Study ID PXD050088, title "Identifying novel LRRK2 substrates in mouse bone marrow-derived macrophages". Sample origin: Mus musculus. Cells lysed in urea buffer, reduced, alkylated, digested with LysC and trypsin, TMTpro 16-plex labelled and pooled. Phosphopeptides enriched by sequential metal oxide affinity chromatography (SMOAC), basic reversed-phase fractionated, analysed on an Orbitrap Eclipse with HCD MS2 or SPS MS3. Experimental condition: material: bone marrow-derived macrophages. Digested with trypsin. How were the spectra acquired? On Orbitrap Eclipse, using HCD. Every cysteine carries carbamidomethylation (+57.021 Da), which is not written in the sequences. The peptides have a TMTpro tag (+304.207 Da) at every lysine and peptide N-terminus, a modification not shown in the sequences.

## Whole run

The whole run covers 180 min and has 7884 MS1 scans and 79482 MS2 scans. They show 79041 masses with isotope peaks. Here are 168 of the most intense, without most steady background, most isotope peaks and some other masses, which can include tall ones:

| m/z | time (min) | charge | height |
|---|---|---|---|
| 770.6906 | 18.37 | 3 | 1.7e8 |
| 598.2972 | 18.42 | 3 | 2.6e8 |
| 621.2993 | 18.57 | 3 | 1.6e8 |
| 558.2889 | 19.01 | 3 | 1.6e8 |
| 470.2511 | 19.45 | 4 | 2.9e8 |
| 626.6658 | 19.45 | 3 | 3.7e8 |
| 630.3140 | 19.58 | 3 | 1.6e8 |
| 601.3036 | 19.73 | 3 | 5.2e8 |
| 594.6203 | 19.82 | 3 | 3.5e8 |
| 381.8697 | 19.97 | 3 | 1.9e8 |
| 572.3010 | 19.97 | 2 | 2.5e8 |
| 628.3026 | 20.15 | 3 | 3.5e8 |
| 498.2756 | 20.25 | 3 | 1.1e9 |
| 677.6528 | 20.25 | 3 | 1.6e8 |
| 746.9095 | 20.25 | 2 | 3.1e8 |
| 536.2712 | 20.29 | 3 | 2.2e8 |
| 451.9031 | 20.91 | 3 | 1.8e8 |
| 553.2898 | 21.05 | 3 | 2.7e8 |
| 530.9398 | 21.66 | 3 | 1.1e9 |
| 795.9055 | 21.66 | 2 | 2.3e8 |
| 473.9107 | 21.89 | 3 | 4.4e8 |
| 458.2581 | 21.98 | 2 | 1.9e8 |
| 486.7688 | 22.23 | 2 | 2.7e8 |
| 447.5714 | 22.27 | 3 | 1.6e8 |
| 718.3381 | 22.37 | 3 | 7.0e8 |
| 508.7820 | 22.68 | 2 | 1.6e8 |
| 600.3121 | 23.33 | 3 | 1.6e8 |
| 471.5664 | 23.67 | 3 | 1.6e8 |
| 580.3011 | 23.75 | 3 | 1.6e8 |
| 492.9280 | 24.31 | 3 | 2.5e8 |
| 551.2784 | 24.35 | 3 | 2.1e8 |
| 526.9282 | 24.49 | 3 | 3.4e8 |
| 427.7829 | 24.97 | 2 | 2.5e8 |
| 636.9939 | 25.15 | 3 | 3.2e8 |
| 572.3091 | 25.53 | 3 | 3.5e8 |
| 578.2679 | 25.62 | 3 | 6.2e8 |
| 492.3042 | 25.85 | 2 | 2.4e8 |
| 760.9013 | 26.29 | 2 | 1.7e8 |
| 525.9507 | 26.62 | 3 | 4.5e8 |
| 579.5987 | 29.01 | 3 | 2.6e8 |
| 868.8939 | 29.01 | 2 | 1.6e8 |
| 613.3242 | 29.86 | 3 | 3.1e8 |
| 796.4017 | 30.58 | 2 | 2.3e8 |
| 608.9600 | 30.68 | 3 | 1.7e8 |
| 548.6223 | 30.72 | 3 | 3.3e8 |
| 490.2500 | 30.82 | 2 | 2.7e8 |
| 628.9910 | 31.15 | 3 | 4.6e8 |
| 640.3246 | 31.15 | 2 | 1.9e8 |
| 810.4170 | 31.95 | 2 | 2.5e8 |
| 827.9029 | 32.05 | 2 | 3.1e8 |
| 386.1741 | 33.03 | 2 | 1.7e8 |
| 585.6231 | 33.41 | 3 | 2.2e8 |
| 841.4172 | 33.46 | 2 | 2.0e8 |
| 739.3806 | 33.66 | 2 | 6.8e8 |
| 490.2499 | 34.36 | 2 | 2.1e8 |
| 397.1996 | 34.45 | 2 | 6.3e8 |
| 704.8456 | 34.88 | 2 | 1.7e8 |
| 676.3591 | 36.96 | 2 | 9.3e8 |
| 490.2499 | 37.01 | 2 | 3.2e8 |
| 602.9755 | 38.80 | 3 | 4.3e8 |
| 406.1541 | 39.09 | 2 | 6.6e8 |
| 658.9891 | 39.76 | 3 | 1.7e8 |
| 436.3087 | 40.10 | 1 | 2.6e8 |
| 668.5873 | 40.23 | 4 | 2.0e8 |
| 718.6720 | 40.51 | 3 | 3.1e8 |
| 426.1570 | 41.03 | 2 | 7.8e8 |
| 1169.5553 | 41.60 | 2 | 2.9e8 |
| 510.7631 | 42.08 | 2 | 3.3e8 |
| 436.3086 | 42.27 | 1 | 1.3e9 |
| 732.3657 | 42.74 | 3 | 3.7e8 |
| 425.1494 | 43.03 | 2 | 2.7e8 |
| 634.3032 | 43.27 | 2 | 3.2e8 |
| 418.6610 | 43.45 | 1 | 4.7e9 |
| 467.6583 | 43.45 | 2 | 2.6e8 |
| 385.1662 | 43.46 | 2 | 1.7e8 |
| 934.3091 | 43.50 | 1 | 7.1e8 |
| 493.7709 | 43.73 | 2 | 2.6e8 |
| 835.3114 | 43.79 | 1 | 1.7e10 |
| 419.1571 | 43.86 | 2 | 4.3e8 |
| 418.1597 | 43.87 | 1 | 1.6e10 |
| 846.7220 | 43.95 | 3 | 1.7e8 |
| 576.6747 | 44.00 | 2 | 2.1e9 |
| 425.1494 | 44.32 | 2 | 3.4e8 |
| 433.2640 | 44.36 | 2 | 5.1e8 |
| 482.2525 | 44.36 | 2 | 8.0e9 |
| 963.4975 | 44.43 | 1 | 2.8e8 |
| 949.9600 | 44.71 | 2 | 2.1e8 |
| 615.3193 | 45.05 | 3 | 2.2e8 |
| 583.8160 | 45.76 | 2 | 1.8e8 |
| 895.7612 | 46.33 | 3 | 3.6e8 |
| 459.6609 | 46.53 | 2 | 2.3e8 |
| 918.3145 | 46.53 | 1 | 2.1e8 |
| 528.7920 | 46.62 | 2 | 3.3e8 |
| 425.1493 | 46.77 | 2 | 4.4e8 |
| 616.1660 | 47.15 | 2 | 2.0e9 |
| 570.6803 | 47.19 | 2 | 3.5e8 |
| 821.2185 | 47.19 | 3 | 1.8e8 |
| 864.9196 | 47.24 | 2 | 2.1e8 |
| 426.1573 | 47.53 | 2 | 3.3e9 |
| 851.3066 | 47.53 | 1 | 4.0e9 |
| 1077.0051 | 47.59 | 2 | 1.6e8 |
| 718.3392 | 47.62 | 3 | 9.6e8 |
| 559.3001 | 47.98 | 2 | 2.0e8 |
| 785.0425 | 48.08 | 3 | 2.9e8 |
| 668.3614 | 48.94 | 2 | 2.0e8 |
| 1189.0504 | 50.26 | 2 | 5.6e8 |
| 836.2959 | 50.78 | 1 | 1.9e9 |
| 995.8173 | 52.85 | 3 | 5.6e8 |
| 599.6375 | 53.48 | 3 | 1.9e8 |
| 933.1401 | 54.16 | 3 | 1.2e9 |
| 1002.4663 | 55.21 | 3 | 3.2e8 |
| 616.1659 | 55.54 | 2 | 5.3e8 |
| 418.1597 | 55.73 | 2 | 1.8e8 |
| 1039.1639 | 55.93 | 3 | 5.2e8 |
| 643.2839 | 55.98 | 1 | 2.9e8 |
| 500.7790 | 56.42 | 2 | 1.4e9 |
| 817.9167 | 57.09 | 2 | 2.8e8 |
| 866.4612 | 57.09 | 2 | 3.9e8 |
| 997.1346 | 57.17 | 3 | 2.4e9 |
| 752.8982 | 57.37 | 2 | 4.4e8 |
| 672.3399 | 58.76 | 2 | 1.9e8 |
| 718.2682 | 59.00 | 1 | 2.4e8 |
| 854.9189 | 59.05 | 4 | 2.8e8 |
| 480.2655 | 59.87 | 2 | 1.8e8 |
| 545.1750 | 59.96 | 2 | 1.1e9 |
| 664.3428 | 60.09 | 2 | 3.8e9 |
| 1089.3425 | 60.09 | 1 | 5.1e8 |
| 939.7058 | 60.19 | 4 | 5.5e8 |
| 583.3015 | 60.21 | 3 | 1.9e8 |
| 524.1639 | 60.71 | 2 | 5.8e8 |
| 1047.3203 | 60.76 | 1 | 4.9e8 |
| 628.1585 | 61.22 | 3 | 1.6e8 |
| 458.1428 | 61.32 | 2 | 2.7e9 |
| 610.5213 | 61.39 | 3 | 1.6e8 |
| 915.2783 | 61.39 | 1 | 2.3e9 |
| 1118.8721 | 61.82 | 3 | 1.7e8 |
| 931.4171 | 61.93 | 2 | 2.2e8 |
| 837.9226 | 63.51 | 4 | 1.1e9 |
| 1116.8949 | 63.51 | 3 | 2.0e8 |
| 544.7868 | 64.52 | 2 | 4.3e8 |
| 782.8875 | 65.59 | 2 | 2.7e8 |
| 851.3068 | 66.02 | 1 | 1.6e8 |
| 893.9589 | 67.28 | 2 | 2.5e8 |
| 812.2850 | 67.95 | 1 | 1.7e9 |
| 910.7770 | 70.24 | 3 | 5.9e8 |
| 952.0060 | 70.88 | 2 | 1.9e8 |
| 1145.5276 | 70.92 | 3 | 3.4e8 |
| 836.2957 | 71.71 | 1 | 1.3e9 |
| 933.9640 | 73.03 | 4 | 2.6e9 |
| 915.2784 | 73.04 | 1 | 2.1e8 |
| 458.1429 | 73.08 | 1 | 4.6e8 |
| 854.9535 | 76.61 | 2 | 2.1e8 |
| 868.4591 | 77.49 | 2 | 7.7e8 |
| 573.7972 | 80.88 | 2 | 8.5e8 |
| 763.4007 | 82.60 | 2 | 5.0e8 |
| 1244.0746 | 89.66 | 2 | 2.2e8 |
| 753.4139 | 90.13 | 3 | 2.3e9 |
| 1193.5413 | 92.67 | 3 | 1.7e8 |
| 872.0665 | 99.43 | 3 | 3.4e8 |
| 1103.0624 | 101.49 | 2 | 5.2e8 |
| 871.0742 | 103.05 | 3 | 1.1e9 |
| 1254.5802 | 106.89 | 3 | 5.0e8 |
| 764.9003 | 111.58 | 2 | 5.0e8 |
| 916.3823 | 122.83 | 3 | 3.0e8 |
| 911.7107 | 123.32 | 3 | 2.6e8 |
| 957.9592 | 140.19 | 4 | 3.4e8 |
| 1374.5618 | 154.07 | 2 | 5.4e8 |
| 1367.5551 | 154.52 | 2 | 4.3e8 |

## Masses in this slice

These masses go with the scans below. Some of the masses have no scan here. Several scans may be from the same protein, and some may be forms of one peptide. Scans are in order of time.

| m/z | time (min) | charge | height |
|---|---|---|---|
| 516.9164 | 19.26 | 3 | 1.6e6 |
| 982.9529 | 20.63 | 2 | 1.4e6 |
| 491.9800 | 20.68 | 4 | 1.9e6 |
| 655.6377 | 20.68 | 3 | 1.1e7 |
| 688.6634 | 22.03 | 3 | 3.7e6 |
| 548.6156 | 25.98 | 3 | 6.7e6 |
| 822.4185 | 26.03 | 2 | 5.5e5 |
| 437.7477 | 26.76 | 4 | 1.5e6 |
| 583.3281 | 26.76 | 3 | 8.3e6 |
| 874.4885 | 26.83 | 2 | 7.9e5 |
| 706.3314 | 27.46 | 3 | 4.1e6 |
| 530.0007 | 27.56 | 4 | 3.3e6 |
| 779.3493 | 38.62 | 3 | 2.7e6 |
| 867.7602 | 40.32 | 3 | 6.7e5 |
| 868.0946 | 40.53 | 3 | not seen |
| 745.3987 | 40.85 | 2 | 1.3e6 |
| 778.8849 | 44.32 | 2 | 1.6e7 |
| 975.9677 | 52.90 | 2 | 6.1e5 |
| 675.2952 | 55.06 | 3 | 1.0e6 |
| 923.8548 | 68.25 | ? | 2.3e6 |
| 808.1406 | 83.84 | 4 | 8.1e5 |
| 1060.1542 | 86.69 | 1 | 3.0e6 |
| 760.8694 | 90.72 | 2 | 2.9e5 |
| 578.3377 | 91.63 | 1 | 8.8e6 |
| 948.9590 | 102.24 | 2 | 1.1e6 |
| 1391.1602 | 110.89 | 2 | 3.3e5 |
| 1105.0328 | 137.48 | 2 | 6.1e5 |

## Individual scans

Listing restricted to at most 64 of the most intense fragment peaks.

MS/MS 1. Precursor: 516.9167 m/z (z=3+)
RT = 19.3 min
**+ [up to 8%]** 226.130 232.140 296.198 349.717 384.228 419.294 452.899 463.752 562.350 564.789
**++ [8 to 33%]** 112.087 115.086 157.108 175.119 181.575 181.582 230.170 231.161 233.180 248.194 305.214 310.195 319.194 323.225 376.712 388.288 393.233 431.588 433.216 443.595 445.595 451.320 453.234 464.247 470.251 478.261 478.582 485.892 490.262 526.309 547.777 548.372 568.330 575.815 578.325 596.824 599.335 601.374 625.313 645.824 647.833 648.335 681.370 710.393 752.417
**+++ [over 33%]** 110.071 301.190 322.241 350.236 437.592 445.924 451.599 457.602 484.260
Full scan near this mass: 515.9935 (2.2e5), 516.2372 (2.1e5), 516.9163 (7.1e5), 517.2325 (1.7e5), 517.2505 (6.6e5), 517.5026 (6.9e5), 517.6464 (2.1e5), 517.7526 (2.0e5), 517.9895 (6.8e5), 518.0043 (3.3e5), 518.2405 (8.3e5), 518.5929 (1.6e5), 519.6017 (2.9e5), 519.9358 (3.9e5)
Marked peaks: 175.12: y1+ +R; 232.14: y2+ +G; 231.16: b1++ +R; 157.11: y1-H2O+; 568.33: y5-H2O+; 752.42: y7-H3PO4+; 376.71: y7-H3PO4++; 601.37: b3-H3PO4+; 301.19: b3-H3PO4++; 349.72: b4-H3PO4++; 433.22: b5-H3PO4++; 484.26: parent-H3PO4+++; 112.09: imm. R-NH3; 305.21: tag ion
Proposed sequence: RAS(ph)PS(ph)PTRGR (prob. 0.65); else RAS(ph)PSPT(ph)RGR (prob. 0.30)
The doubt is over which residue is modified.
Protein: Zinc finger protein 318 (Znf318, Q99PP2)

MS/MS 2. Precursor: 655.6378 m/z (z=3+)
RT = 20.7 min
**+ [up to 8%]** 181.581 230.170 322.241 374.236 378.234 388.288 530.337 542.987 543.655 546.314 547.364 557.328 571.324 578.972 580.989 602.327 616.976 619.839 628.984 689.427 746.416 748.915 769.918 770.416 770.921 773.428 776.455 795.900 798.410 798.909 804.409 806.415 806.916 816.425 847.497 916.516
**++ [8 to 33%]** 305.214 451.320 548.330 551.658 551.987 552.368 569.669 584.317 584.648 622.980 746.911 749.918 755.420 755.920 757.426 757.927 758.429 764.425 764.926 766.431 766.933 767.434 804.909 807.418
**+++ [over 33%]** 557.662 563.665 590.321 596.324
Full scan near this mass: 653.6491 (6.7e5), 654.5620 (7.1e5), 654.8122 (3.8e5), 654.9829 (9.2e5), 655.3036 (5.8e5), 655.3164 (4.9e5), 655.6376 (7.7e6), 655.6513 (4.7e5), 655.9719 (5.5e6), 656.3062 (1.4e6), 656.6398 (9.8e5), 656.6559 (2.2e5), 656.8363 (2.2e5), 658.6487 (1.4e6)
Marked peaks: 451.32: y1+ +K; 552.37: y2+ +T; 689.43: y3+ +H; 776.46: y4+ +S; 847.50: y5+ +A; 916.52: y6-H3PO4+; 530.34: b2-H3PO4+; 622.98: parent-H3PO4+++; 305.21: tag ion
Proposed sequence: S(ph)RS(ph)RS(ph)ASHTK (prob. 0.85)
Protein: Serine/arginine-rich splicing factor 10 (Srsf10, Q9R0U0)

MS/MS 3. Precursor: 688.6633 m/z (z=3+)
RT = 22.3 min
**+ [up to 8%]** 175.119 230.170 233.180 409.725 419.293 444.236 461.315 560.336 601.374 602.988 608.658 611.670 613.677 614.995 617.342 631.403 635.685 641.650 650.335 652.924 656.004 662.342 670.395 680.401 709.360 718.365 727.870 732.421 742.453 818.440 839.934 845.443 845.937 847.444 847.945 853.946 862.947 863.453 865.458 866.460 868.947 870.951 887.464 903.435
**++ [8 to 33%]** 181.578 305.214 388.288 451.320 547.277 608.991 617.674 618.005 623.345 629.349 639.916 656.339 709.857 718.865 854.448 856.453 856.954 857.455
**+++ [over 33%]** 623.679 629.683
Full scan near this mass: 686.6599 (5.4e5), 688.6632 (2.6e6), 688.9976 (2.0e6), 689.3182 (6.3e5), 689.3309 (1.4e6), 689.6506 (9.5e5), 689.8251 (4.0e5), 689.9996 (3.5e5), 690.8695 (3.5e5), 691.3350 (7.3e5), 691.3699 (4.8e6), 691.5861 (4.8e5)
Marked peaks: nothing assigned
Proposed sequence: unassigned

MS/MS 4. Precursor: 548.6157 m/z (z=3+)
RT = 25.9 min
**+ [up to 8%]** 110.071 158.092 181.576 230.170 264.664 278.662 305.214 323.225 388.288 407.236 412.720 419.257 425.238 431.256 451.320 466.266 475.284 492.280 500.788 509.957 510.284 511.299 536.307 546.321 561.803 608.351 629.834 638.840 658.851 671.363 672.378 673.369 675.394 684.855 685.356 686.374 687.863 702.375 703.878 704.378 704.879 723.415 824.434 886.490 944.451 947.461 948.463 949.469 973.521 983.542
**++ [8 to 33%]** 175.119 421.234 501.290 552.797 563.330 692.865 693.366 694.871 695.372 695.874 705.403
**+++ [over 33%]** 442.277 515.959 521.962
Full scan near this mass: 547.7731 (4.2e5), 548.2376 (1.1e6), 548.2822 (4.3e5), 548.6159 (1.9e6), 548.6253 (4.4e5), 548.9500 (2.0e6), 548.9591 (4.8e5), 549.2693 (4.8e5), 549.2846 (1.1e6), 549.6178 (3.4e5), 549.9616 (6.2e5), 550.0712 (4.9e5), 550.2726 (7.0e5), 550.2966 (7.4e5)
Marked peaks: 175.12: y1+ +R; 442.28: y4+ +PGL; 419.26: b2+ +GG; 278.66: b3++ +H; 685.36: b4+ +E; 421.23: b5++ +R; 158.09: y1-NH3+; 511.30: y5-H3PO4+; 608.35: y6-H3PO4+; 705.40: y7-H3PO4+; 431.26: y8-H3PO4++; 824.43: b5-NH3+; 412.72: b5-NH3++; 552.80: b8-H3PO4++; 629.83: b10-H3PO4++; 686.37: b11-H3PO4++; 515.96: parent-H3PO4+++; 110.07: imm. H; 305.21: tag ion
Proposed sequence: GGHERPPS(ph)PGLR (prob. 0.99)
Protein: Pleckstrin homology-like domain family B member 1 (Phldb1, Q6PDH0)

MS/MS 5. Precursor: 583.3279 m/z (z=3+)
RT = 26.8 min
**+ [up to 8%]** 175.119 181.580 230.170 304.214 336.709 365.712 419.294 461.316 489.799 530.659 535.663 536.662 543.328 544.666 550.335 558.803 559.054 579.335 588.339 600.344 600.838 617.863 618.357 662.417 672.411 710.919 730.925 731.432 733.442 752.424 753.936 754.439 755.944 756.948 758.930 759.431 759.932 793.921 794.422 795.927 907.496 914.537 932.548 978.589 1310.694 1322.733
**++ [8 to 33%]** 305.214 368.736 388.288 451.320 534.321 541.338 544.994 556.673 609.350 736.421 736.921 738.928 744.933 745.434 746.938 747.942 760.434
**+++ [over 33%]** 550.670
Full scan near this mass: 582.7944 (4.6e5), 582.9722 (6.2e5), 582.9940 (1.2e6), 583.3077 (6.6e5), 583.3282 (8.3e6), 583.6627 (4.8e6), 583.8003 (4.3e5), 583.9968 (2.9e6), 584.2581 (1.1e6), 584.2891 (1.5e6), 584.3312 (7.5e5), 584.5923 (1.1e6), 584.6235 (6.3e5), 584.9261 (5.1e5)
Marked peaks: 451.32: y1+ +K; 304.21: y2++ +R; 368.74: y3++ +E; 978.59: y5+ +IE; 489.80: y5++; 461.32: b1+ +R; 672.41: b3-H3PO4+; 336.71: b3-H3PO4++; 914.54: b5-H3PO4+; 600.34: b7-H3PO4++; 550.67: parent-H3PO4+++; 305.21: tag ion
Proposed sequence: RQT(ph)IEERK (prob. 0.99)
Protein: Eukaryotic translation initiation factor 3 subunit A (Eif3a, P23116)

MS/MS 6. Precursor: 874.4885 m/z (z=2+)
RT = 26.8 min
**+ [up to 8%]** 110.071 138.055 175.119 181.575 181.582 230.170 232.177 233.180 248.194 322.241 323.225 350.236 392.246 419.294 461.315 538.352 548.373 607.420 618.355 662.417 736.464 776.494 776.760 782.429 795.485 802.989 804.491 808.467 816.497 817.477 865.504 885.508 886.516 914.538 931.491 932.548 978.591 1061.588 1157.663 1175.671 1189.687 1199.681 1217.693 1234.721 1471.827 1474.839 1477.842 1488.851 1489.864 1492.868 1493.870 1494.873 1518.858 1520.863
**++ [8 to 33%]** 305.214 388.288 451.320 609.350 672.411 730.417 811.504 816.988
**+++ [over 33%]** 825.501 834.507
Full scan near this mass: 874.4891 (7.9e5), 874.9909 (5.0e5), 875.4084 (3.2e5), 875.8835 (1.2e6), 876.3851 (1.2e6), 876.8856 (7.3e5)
The same neutral mass as scan 5, at another charge and at about the same time. The peaks in common include scan 5's b1+, y1+ and y5+.
Marked peaks: 451.32: y1+ +K; 607.42: y2+ +R; 736.46: y3+ +E; 865.50: y4+ +E; 978.59: y5+ +I; 461.32: b1+ +R; 1189.69: y7-H3PO4+; 672.41: b3-H3PO4+; 914.54: b5-H3PO4+; 1199.68: b7-H3PO4+; 825.50: parent-H3PO4++; 305.21: tag ion
Proposed sequence: RQT(ph)IEERK (prob. 0.99)
Protein: Eukaryotic translation initiation factor 3 subunit A (Eif3a, P23116)

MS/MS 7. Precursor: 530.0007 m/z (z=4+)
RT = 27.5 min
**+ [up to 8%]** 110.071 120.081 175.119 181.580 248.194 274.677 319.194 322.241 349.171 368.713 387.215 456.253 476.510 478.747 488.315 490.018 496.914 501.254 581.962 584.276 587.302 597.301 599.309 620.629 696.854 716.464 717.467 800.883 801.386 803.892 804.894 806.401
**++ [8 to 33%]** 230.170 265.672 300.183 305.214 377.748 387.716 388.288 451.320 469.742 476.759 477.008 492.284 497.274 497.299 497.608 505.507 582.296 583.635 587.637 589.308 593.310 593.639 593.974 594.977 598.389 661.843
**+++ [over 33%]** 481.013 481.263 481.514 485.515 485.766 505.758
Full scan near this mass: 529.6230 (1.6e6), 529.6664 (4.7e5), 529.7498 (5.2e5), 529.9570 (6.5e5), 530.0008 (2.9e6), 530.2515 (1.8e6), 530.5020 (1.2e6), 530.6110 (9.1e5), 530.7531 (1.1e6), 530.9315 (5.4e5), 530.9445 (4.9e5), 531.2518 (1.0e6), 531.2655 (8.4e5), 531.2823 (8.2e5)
Marked peaks: 451.32: y1+ +K; 598.39: y2+ +F; 377.75: y3++ +R; 492.28: y5++ +ND; 593.31: y7++ +SD; 661.84: y8++ +H; 265.67: b2-H3PO4++; 349.17: b3-H3PO4++; 505.51: parent-H3PO4++++; 110.07: imm. H; 120.08: imm. F; 305.21: tag ion; 505.76: parent-H3PO4++++ iso1
Proposed sequence: S(ph)RS(ph)HSDNDRFK (prob. 0.95)
Protein: Serine/arginine-rich splicing factor 10 (Srsf10, Q9R0U0)

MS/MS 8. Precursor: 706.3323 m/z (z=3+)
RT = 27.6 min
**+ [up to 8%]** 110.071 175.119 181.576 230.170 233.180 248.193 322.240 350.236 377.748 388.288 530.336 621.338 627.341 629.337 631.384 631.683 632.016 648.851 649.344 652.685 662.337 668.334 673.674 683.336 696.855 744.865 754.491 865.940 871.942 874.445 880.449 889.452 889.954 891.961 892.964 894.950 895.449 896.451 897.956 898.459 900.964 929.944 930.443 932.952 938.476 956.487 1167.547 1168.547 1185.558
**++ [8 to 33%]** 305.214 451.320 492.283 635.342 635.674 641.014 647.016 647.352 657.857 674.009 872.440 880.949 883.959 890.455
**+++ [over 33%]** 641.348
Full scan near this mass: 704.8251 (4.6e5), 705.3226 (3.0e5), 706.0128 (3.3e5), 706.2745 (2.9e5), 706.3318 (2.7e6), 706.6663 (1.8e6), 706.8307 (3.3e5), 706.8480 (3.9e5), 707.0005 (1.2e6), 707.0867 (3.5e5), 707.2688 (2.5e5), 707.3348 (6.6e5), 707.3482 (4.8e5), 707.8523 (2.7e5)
Marked peaks: 451.32: y1+ +K; 754.49: y3+ +RF; 377.75: y3++; 492.28: y5++ +ND; 530.34: b2-H3PO4+; 673.67: parent-H3PO4+++; 110.07: imm. H; 305.21: tag ion
Proposed sequence: S(ph)RSHS(ph)DNDRFK (prob. 0.50); else S(ph)RS(ph)HSDNDRFK (prob. 0.30); else SRS(ph)HS(ph)DNDRFK (prob. 0.10)
The doubt is over which residue is modified.
Protein: Serine/arginine-rich splicing factor 10 (Srsf10, Q9R0U0)

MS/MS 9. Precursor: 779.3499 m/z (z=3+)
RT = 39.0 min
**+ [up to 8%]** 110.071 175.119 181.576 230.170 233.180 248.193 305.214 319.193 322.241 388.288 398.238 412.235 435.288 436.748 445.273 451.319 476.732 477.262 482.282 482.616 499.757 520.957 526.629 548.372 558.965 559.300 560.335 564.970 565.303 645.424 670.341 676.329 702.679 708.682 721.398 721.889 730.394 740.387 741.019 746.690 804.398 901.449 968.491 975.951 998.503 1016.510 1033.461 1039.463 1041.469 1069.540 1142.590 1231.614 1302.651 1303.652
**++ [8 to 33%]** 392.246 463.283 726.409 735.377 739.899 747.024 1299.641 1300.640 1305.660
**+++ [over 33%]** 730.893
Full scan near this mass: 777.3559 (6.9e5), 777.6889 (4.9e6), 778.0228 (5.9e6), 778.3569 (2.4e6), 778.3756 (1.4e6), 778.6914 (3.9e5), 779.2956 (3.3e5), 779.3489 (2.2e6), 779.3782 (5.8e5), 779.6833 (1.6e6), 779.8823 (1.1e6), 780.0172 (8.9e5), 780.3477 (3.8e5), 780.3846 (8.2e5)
Marked peaks: nothing assigned
Proposed sequence: none found

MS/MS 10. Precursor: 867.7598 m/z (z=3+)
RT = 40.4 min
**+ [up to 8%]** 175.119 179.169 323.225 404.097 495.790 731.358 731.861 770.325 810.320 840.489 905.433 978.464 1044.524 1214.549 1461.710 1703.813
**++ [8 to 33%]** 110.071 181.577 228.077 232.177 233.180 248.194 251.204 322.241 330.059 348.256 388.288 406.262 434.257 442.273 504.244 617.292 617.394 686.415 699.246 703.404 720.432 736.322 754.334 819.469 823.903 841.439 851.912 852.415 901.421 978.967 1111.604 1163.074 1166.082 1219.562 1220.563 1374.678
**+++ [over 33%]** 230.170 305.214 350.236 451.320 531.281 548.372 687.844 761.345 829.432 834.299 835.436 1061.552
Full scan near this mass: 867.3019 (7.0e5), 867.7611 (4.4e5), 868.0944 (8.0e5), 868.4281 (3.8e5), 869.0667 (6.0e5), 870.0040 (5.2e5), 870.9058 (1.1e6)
Marked peaks: 451.32: y1+ +K; 548.37: y2+ +P; 406.26: b1+ +T; 720.43: b4+ +ASR; 1061.55: b7+ +PED; 531.28: b7++; 1374.68: b10+ +TPD; 687.84: b10++; 1461.71: b11+ +S; 731.36: b11++; 851.91: b14++ +PSG; 617.39: y3-H3PO4+; 703.40: b4-NH3+; 1044.52: b7-NH3+; 978.46: b17-H3PO4++; 305.21: tag ion; 731.86: b11++ iso1; 852.42: b14++ iso1; 978.97: b17-H3PO4++ iso1
Proposed sequence: TASRPEDTPDSPSGPSS(ph)PK (prob. 0.95)
Protein: F-actin-uncapping protein LRRC16A (Carmil1, Q6EDY6)

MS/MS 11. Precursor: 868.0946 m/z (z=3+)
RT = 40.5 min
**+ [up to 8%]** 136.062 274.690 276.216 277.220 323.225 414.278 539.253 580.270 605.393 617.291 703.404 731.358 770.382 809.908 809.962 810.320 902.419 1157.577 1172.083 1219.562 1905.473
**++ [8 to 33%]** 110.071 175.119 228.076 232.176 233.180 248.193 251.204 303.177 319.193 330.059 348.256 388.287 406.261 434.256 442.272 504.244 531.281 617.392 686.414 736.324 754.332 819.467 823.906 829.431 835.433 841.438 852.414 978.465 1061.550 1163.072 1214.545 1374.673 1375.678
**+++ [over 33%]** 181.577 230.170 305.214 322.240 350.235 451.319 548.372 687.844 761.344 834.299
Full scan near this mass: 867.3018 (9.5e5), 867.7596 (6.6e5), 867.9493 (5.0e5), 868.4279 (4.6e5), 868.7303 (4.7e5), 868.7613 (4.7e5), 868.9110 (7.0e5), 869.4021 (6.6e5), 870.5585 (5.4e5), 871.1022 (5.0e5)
Marked peaks: 451.32: y1+ +K; 548.37: y2+ +P; 274.69: y2++; 406.26: b1+ +T; 1061.55: b7+; 531.28: b7++; 1374.67: b10+ +TPD; 687.84: b10++; 731.36: b11++ +S; 617.39: y3-H3PO4+; 703.40: b4-NH3+; 978.47: b17-H3PO4++; 305.21: tag ion; 1375.68: b10+ iso1
Proposed sequence: TASRPEDTPDSPSGPSS(ph)PK as its M+1 isotope (prob. 0.80)
Protein: F-actin-uncapping protein LRRC16A (Carmil1, Q6EDY6), if the peptide is right

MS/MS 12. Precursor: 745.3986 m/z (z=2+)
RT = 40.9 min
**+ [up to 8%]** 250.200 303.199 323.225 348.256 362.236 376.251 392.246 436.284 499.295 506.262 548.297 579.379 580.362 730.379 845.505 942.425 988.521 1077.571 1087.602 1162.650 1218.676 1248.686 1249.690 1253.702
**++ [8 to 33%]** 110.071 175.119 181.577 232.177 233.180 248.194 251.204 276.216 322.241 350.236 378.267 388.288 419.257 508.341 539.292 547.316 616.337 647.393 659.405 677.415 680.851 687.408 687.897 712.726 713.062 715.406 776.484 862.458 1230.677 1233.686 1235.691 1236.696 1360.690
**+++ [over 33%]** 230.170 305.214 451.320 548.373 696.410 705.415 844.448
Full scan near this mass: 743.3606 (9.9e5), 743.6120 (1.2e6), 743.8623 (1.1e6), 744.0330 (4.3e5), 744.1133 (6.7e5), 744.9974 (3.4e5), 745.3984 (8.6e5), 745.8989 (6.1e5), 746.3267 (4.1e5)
Marked peaks: 451.32: y1+ +K; 548.37: y2+ +P; 677.42: y3+ +E; 776.48: y4+ +V; 419.26: b1+ +N; 547.32: b2+ +Q; 942.43: b5+ +S(ph)VE; 659.41: y3-H2O+; 845.51: y5-H3PO4+; 616.34: b3-H3PO4+; 715.41: b4-H3PO4+; 844.45: b5-H3PO4+; 696.41: parent-H3PO4++; 305.21: tag ion
Proposed sequence: NQS(ph)VEPK (prob. 0.99)
Protein: Zinc finger MYND domain-containing protein 11 (Zmynd11, Q8R5C8)

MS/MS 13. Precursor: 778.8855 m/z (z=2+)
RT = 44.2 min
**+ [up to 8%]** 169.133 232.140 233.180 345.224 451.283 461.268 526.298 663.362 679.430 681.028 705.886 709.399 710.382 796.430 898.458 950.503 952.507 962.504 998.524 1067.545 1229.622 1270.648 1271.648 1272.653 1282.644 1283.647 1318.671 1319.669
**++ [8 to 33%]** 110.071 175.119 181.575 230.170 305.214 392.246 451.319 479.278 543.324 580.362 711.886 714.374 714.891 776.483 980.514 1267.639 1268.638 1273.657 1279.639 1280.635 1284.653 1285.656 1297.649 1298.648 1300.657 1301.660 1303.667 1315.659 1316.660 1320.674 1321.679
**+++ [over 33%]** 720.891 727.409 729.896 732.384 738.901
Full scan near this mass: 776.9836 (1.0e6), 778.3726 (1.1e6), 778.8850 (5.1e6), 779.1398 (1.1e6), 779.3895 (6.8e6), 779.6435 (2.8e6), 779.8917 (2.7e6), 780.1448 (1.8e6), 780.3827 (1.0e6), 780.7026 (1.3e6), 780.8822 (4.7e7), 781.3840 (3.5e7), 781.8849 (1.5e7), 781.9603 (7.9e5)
Marked peaks: 175.12: y1+ +R; 232.14: y2+ +G; 345.22: y3+ +L; 543.32: y5+ +PT; 727.41: y7+ +PS; 392.25: b1+ +S; 479.28: b2+ +S; 663.36: b4+ +PS; 526.30: y5-NH3+; 709.40: y7-H2O+; 710.38: y7-NH3+; 796.43: y8-H3PO4+; 980.51: y10-H3PO4+; 1067.55: y11-H3PO4+; 461.27: b2-H2O+; 732.38: b5-H3PO4+; 451.28: a2+; 729.90: parent-H3PO4++; 305.21: tag ion
Proposed sequence: SSPSS(ph)PSPTLGR (prob. 0.99)
Protein: Transmembrane protein 245 (Tmem245, B1AZA5)

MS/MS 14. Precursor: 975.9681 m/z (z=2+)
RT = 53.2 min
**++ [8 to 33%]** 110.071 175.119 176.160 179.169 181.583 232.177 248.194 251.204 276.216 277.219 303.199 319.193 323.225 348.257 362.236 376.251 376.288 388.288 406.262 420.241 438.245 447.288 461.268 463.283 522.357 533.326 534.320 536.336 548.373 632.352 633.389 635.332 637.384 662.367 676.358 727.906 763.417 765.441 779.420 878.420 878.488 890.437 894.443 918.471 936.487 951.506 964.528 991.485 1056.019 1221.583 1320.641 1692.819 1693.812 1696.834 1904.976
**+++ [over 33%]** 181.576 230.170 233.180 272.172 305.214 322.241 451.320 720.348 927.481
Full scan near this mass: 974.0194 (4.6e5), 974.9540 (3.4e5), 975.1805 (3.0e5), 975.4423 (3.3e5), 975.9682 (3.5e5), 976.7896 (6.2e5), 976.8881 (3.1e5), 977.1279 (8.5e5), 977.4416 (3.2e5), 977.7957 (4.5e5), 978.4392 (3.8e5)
Marked peaks: 175.12: y1+ +R; 272.17: y2+ +P; 406.26: b1+ +T; 534.32: b2+ +Q; 633.39: b3+ +V; 964.53: b6+ +TET; 438.25: y4-H3PO4+; 632.35: y6-H3PO4+; 305.21: tag ion
Proposed sequence: TQVTETPCPPPS(ph)PR (prob. 0.90)
Protein: Kelch domain-containing protein 4 (Klhdc4, Q921I2)

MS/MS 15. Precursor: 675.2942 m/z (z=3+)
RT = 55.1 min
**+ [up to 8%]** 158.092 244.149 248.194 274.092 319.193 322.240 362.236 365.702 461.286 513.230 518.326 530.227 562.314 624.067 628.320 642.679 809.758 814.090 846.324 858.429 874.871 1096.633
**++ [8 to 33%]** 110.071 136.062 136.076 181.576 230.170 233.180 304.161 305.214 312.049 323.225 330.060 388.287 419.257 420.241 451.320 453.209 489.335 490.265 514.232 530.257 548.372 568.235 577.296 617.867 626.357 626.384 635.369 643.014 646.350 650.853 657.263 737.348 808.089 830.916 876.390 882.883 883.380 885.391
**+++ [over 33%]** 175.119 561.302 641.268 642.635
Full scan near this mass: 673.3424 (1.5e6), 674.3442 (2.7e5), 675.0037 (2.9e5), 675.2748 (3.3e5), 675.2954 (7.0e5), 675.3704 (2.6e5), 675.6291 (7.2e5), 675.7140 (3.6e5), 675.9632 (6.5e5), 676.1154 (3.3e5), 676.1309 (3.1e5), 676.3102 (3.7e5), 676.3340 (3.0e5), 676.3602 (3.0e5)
Marked peaks: 175.12: y1+ +R; 453.21: y3+ +YD; 568.24: y4+ +D; 846.32: y6+ +YD; 419.26: b1+ +N; 518.33: b2+ +V; 158.09: y1-NH3+; 737.35: b10-H3PO4++; 876.39: b12-H3PO4++; 642.64: parent-H3PO4+++; 136.08: imm. Y; 305.21: tag ion
Proposed sequence: NVYS(ph)SSRYDDYDR (prob. 0.30); else NVYSS(ph)SRYDDYDR (prob. 0.25); else NVYSSS(ph)RYDDYDR (prob. 0.20)
The doubt is over which residue is modified.
Protein: Serine/arginine-rich splicing factor 10 (Srsf10, Q9R0U0), if the peptide is right

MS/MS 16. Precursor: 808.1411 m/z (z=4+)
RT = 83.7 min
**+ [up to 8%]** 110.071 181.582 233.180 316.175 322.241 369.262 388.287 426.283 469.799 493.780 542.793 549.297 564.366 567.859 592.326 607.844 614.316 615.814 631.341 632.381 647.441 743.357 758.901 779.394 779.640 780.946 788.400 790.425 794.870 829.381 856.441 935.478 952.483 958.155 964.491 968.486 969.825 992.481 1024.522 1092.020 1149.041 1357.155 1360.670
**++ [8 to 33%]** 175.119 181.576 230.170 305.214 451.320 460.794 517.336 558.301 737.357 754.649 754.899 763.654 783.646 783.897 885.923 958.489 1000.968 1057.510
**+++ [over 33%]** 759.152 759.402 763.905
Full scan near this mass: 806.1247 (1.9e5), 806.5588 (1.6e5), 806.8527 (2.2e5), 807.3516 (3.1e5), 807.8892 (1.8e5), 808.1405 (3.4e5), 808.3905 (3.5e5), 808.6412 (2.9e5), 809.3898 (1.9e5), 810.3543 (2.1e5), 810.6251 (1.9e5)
Marked peaks: 175.12: y1+ +R; 631.34: y4+ +YHR; 316.18: y4++; 493.78: y7++ +LLE; 558.30: y8++ +E; 615.81: y9++ +D; 737.36: y11++ +NE; 794.87: y12++ +D; 369.26: b1++ +K; 426.28: b2++ +N; 614.32: y4-NH3+; 743.36: y5-NH3+; 856.44: y6-NH3+; 549.30: y8-H2O++; 829.38: y13-H3PO4++; 885.92: y14-H3PO4++; 1000.97: y16-H3PO4++; 1057.51: y17-H3PO4++; 460.79: b3-H3PO4++; 517.34: b4-H3PO4++; 567.86: b5-H3PO4++; 607.84: b5-H2O++; 632.38: b6-H3PO4++; 783.65: parent-H3PO4++++; 110.07: imm. H; 305.21: tag ion; 783.90: parent-H3PO4++++ iso1
Proposed sequence: KNS(ph)ITEIS(ph)DNEDELLEYHRR (prob. 0.99)
Protein: Pleckstrin homology-like domain family B member 1 (Phldb1, Q6PDH0)

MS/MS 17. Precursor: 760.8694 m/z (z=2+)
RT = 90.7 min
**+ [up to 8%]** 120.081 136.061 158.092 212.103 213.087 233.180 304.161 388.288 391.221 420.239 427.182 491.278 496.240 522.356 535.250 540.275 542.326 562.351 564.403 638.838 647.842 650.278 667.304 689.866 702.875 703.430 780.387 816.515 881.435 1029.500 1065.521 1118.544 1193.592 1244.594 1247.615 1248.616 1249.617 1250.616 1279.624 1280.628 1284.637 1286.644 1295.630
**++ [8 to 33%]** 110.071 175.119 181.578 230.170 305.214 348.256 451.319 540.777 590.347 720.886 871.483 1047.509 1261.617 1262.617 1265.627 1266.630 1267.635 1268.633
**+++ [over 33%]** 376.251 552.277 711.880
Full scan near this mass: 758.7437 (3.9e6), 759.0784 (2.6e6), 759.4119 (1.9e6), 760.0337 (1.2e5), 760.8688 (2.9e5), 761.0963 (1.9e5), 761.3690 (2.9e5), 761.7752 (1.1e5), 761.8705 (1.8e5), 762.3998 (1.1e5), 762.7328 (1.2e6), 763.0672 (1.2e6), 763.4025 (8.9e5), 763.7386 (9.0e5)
Marked peaks: 175.12: y1+ +R; 304.16: y2+ +E; 552.28: y4+ +FT; 667.30: y5+ +D; 780.39: y6+ +L; 881.44: y7+ +T; 376.25: b1+ +A; 158.09: y1-NH3+; 535.25: y4-NH3+; 650.28: y5-NH3+; 1047.51: y9-H3PO4+; 542.33: b3-H3PO4+; 871.48: b6-H3PO4+; 348.26: a1+; 711.88: parent-H3PO4++; 120.08: imm. F; 305.21: tag ion
Proposed sequence: APS(ph)TLDFTER (prob. 0.98)
Protein: Synaptojanin-1 (Synj1, Q8CHC4)

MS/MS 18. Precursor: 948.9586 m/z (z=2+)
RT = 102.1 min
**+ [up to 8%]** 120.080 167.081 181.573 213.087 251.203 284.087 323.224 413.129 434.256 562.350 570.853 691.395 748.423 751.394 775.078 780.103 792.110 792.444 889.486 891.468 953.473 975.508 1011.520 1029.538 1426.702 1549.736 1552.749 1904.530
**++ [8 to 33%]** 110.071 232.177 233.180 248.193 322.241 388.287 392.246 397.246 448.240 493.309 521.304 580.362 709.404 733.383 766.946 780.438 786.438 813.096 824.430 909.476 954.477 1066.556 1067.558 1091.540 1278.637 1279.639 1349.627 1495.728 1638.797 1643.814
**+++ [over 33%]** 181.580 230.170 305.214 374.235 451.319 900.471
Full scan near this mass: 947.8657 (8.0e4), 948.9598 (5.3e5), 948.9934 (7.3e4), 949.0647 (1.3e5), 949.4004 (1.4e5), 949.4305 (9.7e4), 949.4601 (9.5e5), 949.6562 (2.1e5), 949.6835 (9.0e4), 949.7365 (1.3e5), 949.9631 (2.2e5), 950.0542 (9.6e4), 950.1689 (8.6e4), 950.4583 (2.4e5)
Marked peaks: 451.32: y1+ +K; 580.36: y2+ +E; 709.40: y3+ +E; 824.43: y4+ +D; 953.47: y5+ +E; 1066.56: y6+ +I; 1278.64: y8+ +PD; 562.35: y2-H2O+; 691.40: y3-H2O+; 521.30: b2-H3PO4+; 733.38: b4-H3PO4+; 975.51: b6-H3PO4+; 120.08: imm. F; 305.21: tag ion
Proposed sequence: S(ph)FPDIEDEEK (prob. 0.99)
Protein: Zinc finger protein 318 (Znf318, Q99PP2)

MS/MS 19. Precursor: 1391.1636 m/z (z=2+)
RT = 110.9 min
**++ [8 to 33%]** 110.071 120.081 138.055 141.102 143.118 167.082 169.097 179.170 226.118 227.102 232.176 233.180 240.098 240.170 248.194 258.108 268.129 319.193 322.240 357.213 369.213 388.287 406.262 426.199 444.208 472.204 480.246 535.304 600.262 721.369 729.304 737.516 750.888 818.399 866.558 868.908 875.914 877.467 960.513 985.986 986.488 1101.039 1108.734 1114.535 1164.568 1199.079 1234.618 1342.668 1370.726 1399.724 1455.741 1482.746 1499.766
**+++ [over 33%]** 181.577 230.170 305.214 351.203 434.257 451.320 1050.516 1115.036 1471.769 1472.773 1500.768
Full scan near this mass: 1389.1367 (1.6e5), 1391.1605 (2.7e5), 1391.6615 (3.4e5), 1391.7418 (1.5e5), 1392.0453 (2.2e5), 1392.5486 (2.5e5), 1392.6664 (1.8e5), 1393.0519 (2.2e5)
Marked peaks: 434.26: b1+ +E; 535.30: b2+ +T; 721.37: b4+ +AD; 877.47: b5+ +R; 1499.77: b11+; 985.99: b16++; 1114.54: b18++ +QE; 357.21: y4-H3PO4+; 1234.62: b9-NH3+; 1482.75: b11-NH3+; 406.26: a1+; 1471.77: a11+; 120.08: imm. F; 305.21: tag ion; 986.49: b16++ iso1; 1472.77: a11+ iso1; 1500.77: b11+ iso1
Proposed sequence: ETADRVSSTFTPSTGEQEVS(ph)VGL (prob. 0.45)
Protein: C-C chemokine receptor type 2 (Ccr2, P51683), if the peptide is right

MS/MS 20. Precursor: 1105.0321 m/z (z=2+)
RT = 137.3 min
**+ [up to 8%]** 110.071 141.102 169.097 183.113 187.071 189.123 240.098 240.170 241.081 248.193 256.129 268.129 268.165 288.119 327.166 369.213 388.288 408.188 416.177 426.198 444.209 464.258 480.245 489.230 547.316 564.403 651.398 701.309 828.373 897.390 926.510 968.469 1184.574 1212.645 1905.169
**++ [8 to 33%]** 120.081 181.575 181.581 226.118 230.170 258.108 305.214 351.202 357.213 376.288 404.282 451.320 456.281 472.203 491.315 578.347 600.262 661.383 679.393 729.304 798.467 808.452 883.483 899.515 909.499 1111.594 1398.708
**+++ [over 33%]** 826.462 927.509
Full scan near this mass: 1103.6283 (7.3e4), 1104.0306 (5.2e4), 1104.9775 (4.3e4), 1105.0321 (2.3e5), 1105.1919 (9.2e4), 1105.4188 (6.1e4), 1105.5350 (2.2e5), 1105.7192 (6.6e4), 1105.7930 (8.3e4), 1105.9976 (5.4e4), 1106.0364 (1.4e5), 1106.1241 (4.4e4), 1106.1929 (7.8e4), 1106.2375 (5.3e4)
Marked peaks: 189.12: y2+ +GL; 404.28: b1+ +V; 491.32: b2+ +S; 578.35: b3+ +S; 679.39: b4+ +T; 826.46: b5+ +F; 927.51: b6+ +T; 1111.59: b8+ +PS; 1212.65: b9+ +T; 1398.71: b11+ +GE; 357.21: y4-H3PO4+; 456.28: y5-H3PO4+; 1184.57: y12-H3PO4+; 661.38: b4-H2O+; 808.45: b5-H2O+; 909.50: b6-H2O+; 376.29: a1+; 651.40: a4+; 798.47: a5+; 899.52: a6+; 187.07: int(GE); 240.10: int(EQ-H2O); 258.11: int(EQ); 288.12: int(TGE); 416.18: int(TGEQ); 472.20: int(PSTGE); 600.26: int(PSTGEQ); 120.08: imm. F; 305.21: tag ion
Proposed sequence: VSSTFTPSTGEQEVS(ph)VGL (prob. 0.99)
Protein: C-C chemokine receptor type 2 (Ccr2, P51683)

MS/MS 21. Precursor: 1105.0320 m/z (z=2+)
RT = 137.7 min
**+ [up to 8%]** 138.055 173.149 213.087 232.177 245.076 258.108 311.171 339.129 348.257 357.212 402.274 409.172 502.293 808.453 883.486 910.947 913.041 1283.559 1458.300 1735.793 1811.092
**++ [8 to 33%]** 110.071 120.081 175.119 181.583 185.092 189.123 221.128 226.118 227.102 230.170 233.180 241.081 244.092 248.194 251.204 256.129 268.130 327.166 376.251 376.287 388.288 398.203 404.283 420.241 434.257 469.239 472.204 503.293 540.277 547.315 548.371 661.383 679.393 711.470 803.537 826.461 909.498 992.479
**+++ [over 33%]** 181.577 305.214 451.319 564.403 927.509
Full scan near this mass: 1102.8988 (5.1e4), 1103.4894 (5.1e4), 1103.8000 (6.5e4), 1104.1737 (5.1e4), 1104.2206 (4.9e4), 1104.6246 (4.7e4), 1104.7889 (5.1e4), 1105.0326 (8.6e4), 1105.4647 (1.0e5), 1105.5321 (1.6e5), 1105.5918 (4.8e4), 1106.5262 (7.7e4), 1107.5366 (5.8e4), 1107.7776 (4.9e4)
Same precursor as scan 20 and at about the same time. Shared peaks include that scan's b1+, b4+, b5+, b6+ and y2+.
Marked peaks: 189.12: y2+ +GL; 404.28: b1+ +V; 679.39: b4+ +SST; 826.46: b5+ +F; 927.51: b6+ +T; 357.21: y4-H3PO4+; 661.38: b4-H2O+; 808.45: b5-H2O+; 909.50: b6-H2O+; 376.29: a1+; 472.20: int(PSTGE); 120.08: imm. F; 305.21: tag ion
Proposed sequence: VSSTFTPSTGEQEVS(ph)VGL (prob. 0.55); else VSSTFTPS(ph)TGEQEVSVGL (prob. 0.25); else VSSTFTPST(ph)GEQEVSVGL (prob. 0.10)
The doubt is over which residue is modified.
Protein: C-C chemokine receptor type 2 (Ccr2, P51683)

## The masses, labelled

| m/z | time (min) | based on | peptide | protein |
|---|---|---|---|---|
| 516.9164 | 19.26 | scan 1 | RAS(ph)PS(ph)PTRGR (site uncertain) | Znf318 |
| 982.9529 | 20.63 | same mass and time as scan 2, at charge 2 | S(ph)RS(ph)RS(ph)ASHTK | Srsf10 |
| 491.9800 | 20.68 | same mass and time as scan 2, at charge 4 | S(ph)RS(ph)RS(ph)ASHTK | Srsf10 |
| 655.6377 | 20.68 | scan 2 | S(ph)RS(ph)RS(ph)ASHTK | Srsf10 |
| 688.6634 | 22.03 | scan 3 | unknown | - |
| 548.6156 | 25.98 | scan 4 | GGHERPPS(ph)PGLR | Phldb1 |
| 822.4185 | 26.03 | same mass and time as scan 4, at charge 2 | GGHERPPS(ph)PGLR | Phldb1 |
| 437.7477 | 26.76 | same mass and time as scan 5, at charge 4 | RQT(ph)IEERK | Eif3a |
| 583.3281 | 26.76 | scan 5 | RQT(ph)IEERK | Eif3a |
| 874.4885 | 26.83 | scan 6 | RQT(ph)IEERK | Eif3a |
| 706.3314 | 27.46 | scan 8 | S(ph)RSHS(ph)DNDRFK (site uncertain) | Srsf10 |
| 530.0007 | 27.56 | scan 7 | S(ph)RS(ph)HSDNDRFK | Srsf10 |
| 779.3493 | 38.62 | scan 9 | unknown | - |
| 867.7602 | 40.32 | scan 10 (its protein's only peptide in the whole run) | TASRPEDTPDSPSGPSS(ph)PK | Carmil1 (rests on one peptide) |
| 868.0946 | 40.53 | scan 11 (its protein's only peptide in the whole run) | TASRPEDTPDSPSGPSS(ph)PK as its M+1 isotope (uncertain) | Carmil1, if the peptide is right (rests on one peptide) |
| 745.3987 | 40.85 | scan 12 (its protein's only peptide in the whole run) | NQS(ph)VEPK | Zmynd11 (rests on one peptide) |
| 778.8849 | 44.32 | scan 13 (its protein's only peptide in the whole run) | SSPSS(ph)PSPTLGR | Tmem245 (rests on one peptide) |
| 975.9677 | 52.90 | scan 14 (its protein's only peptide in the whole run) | TQVTETPCPPPS(ph)PR | Klhdc4 (rests on one peptide) |
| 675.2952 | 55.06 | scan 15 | NVYS(ph)SSRYDDYDR (only a guess) | Srsf10, if the peptide is right |
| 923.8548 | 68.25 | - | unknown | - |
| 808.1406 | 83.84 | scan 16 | KNS(ph)ITEIS(ph)DNEDELLEYHRR | Phldb1 |
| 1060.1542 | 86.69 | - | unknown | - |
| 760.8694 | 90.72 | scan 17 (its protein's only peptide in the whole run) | APS(ph)TLDFTER | Synj1 (rests on one peptide) |
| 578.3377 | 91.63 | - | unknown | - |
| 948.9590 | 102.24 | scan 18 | S(ph)FPDIEDEEK | Znf318 |
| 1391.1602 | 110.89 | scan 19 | ETADRVSSTFTPSTGEQEVS(ph)VGL (only a guess) | Ccr2, if the peptide is right |
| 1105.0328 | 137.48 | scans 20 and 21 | VSSTFTPSTGEQEVS(ph)VGL | Ccr2 |

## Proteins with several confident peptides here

- Scans 1 and 18: 2 peptides of Zinc finger protein 318 (Znf318, Q99PP2). These scans cover residues 87-96 and 557-566 of its 2237 residues.
- Scans 2, 7 and 8: 2 peptides of Serine/arginine-rich splicing factor 10 (Srsf10, Q9R0U0). These scans cover residues 156-166 and 195-204 of its 262 residues. Scan 15 may belong here too.
- Scans 4 and 16: 2 peptides of Pleckstrin homology-like domain family B member 1 (Phldb1, Q6PDH0). These scans cover residues 318-329 and 578-597 of its 1371 residues.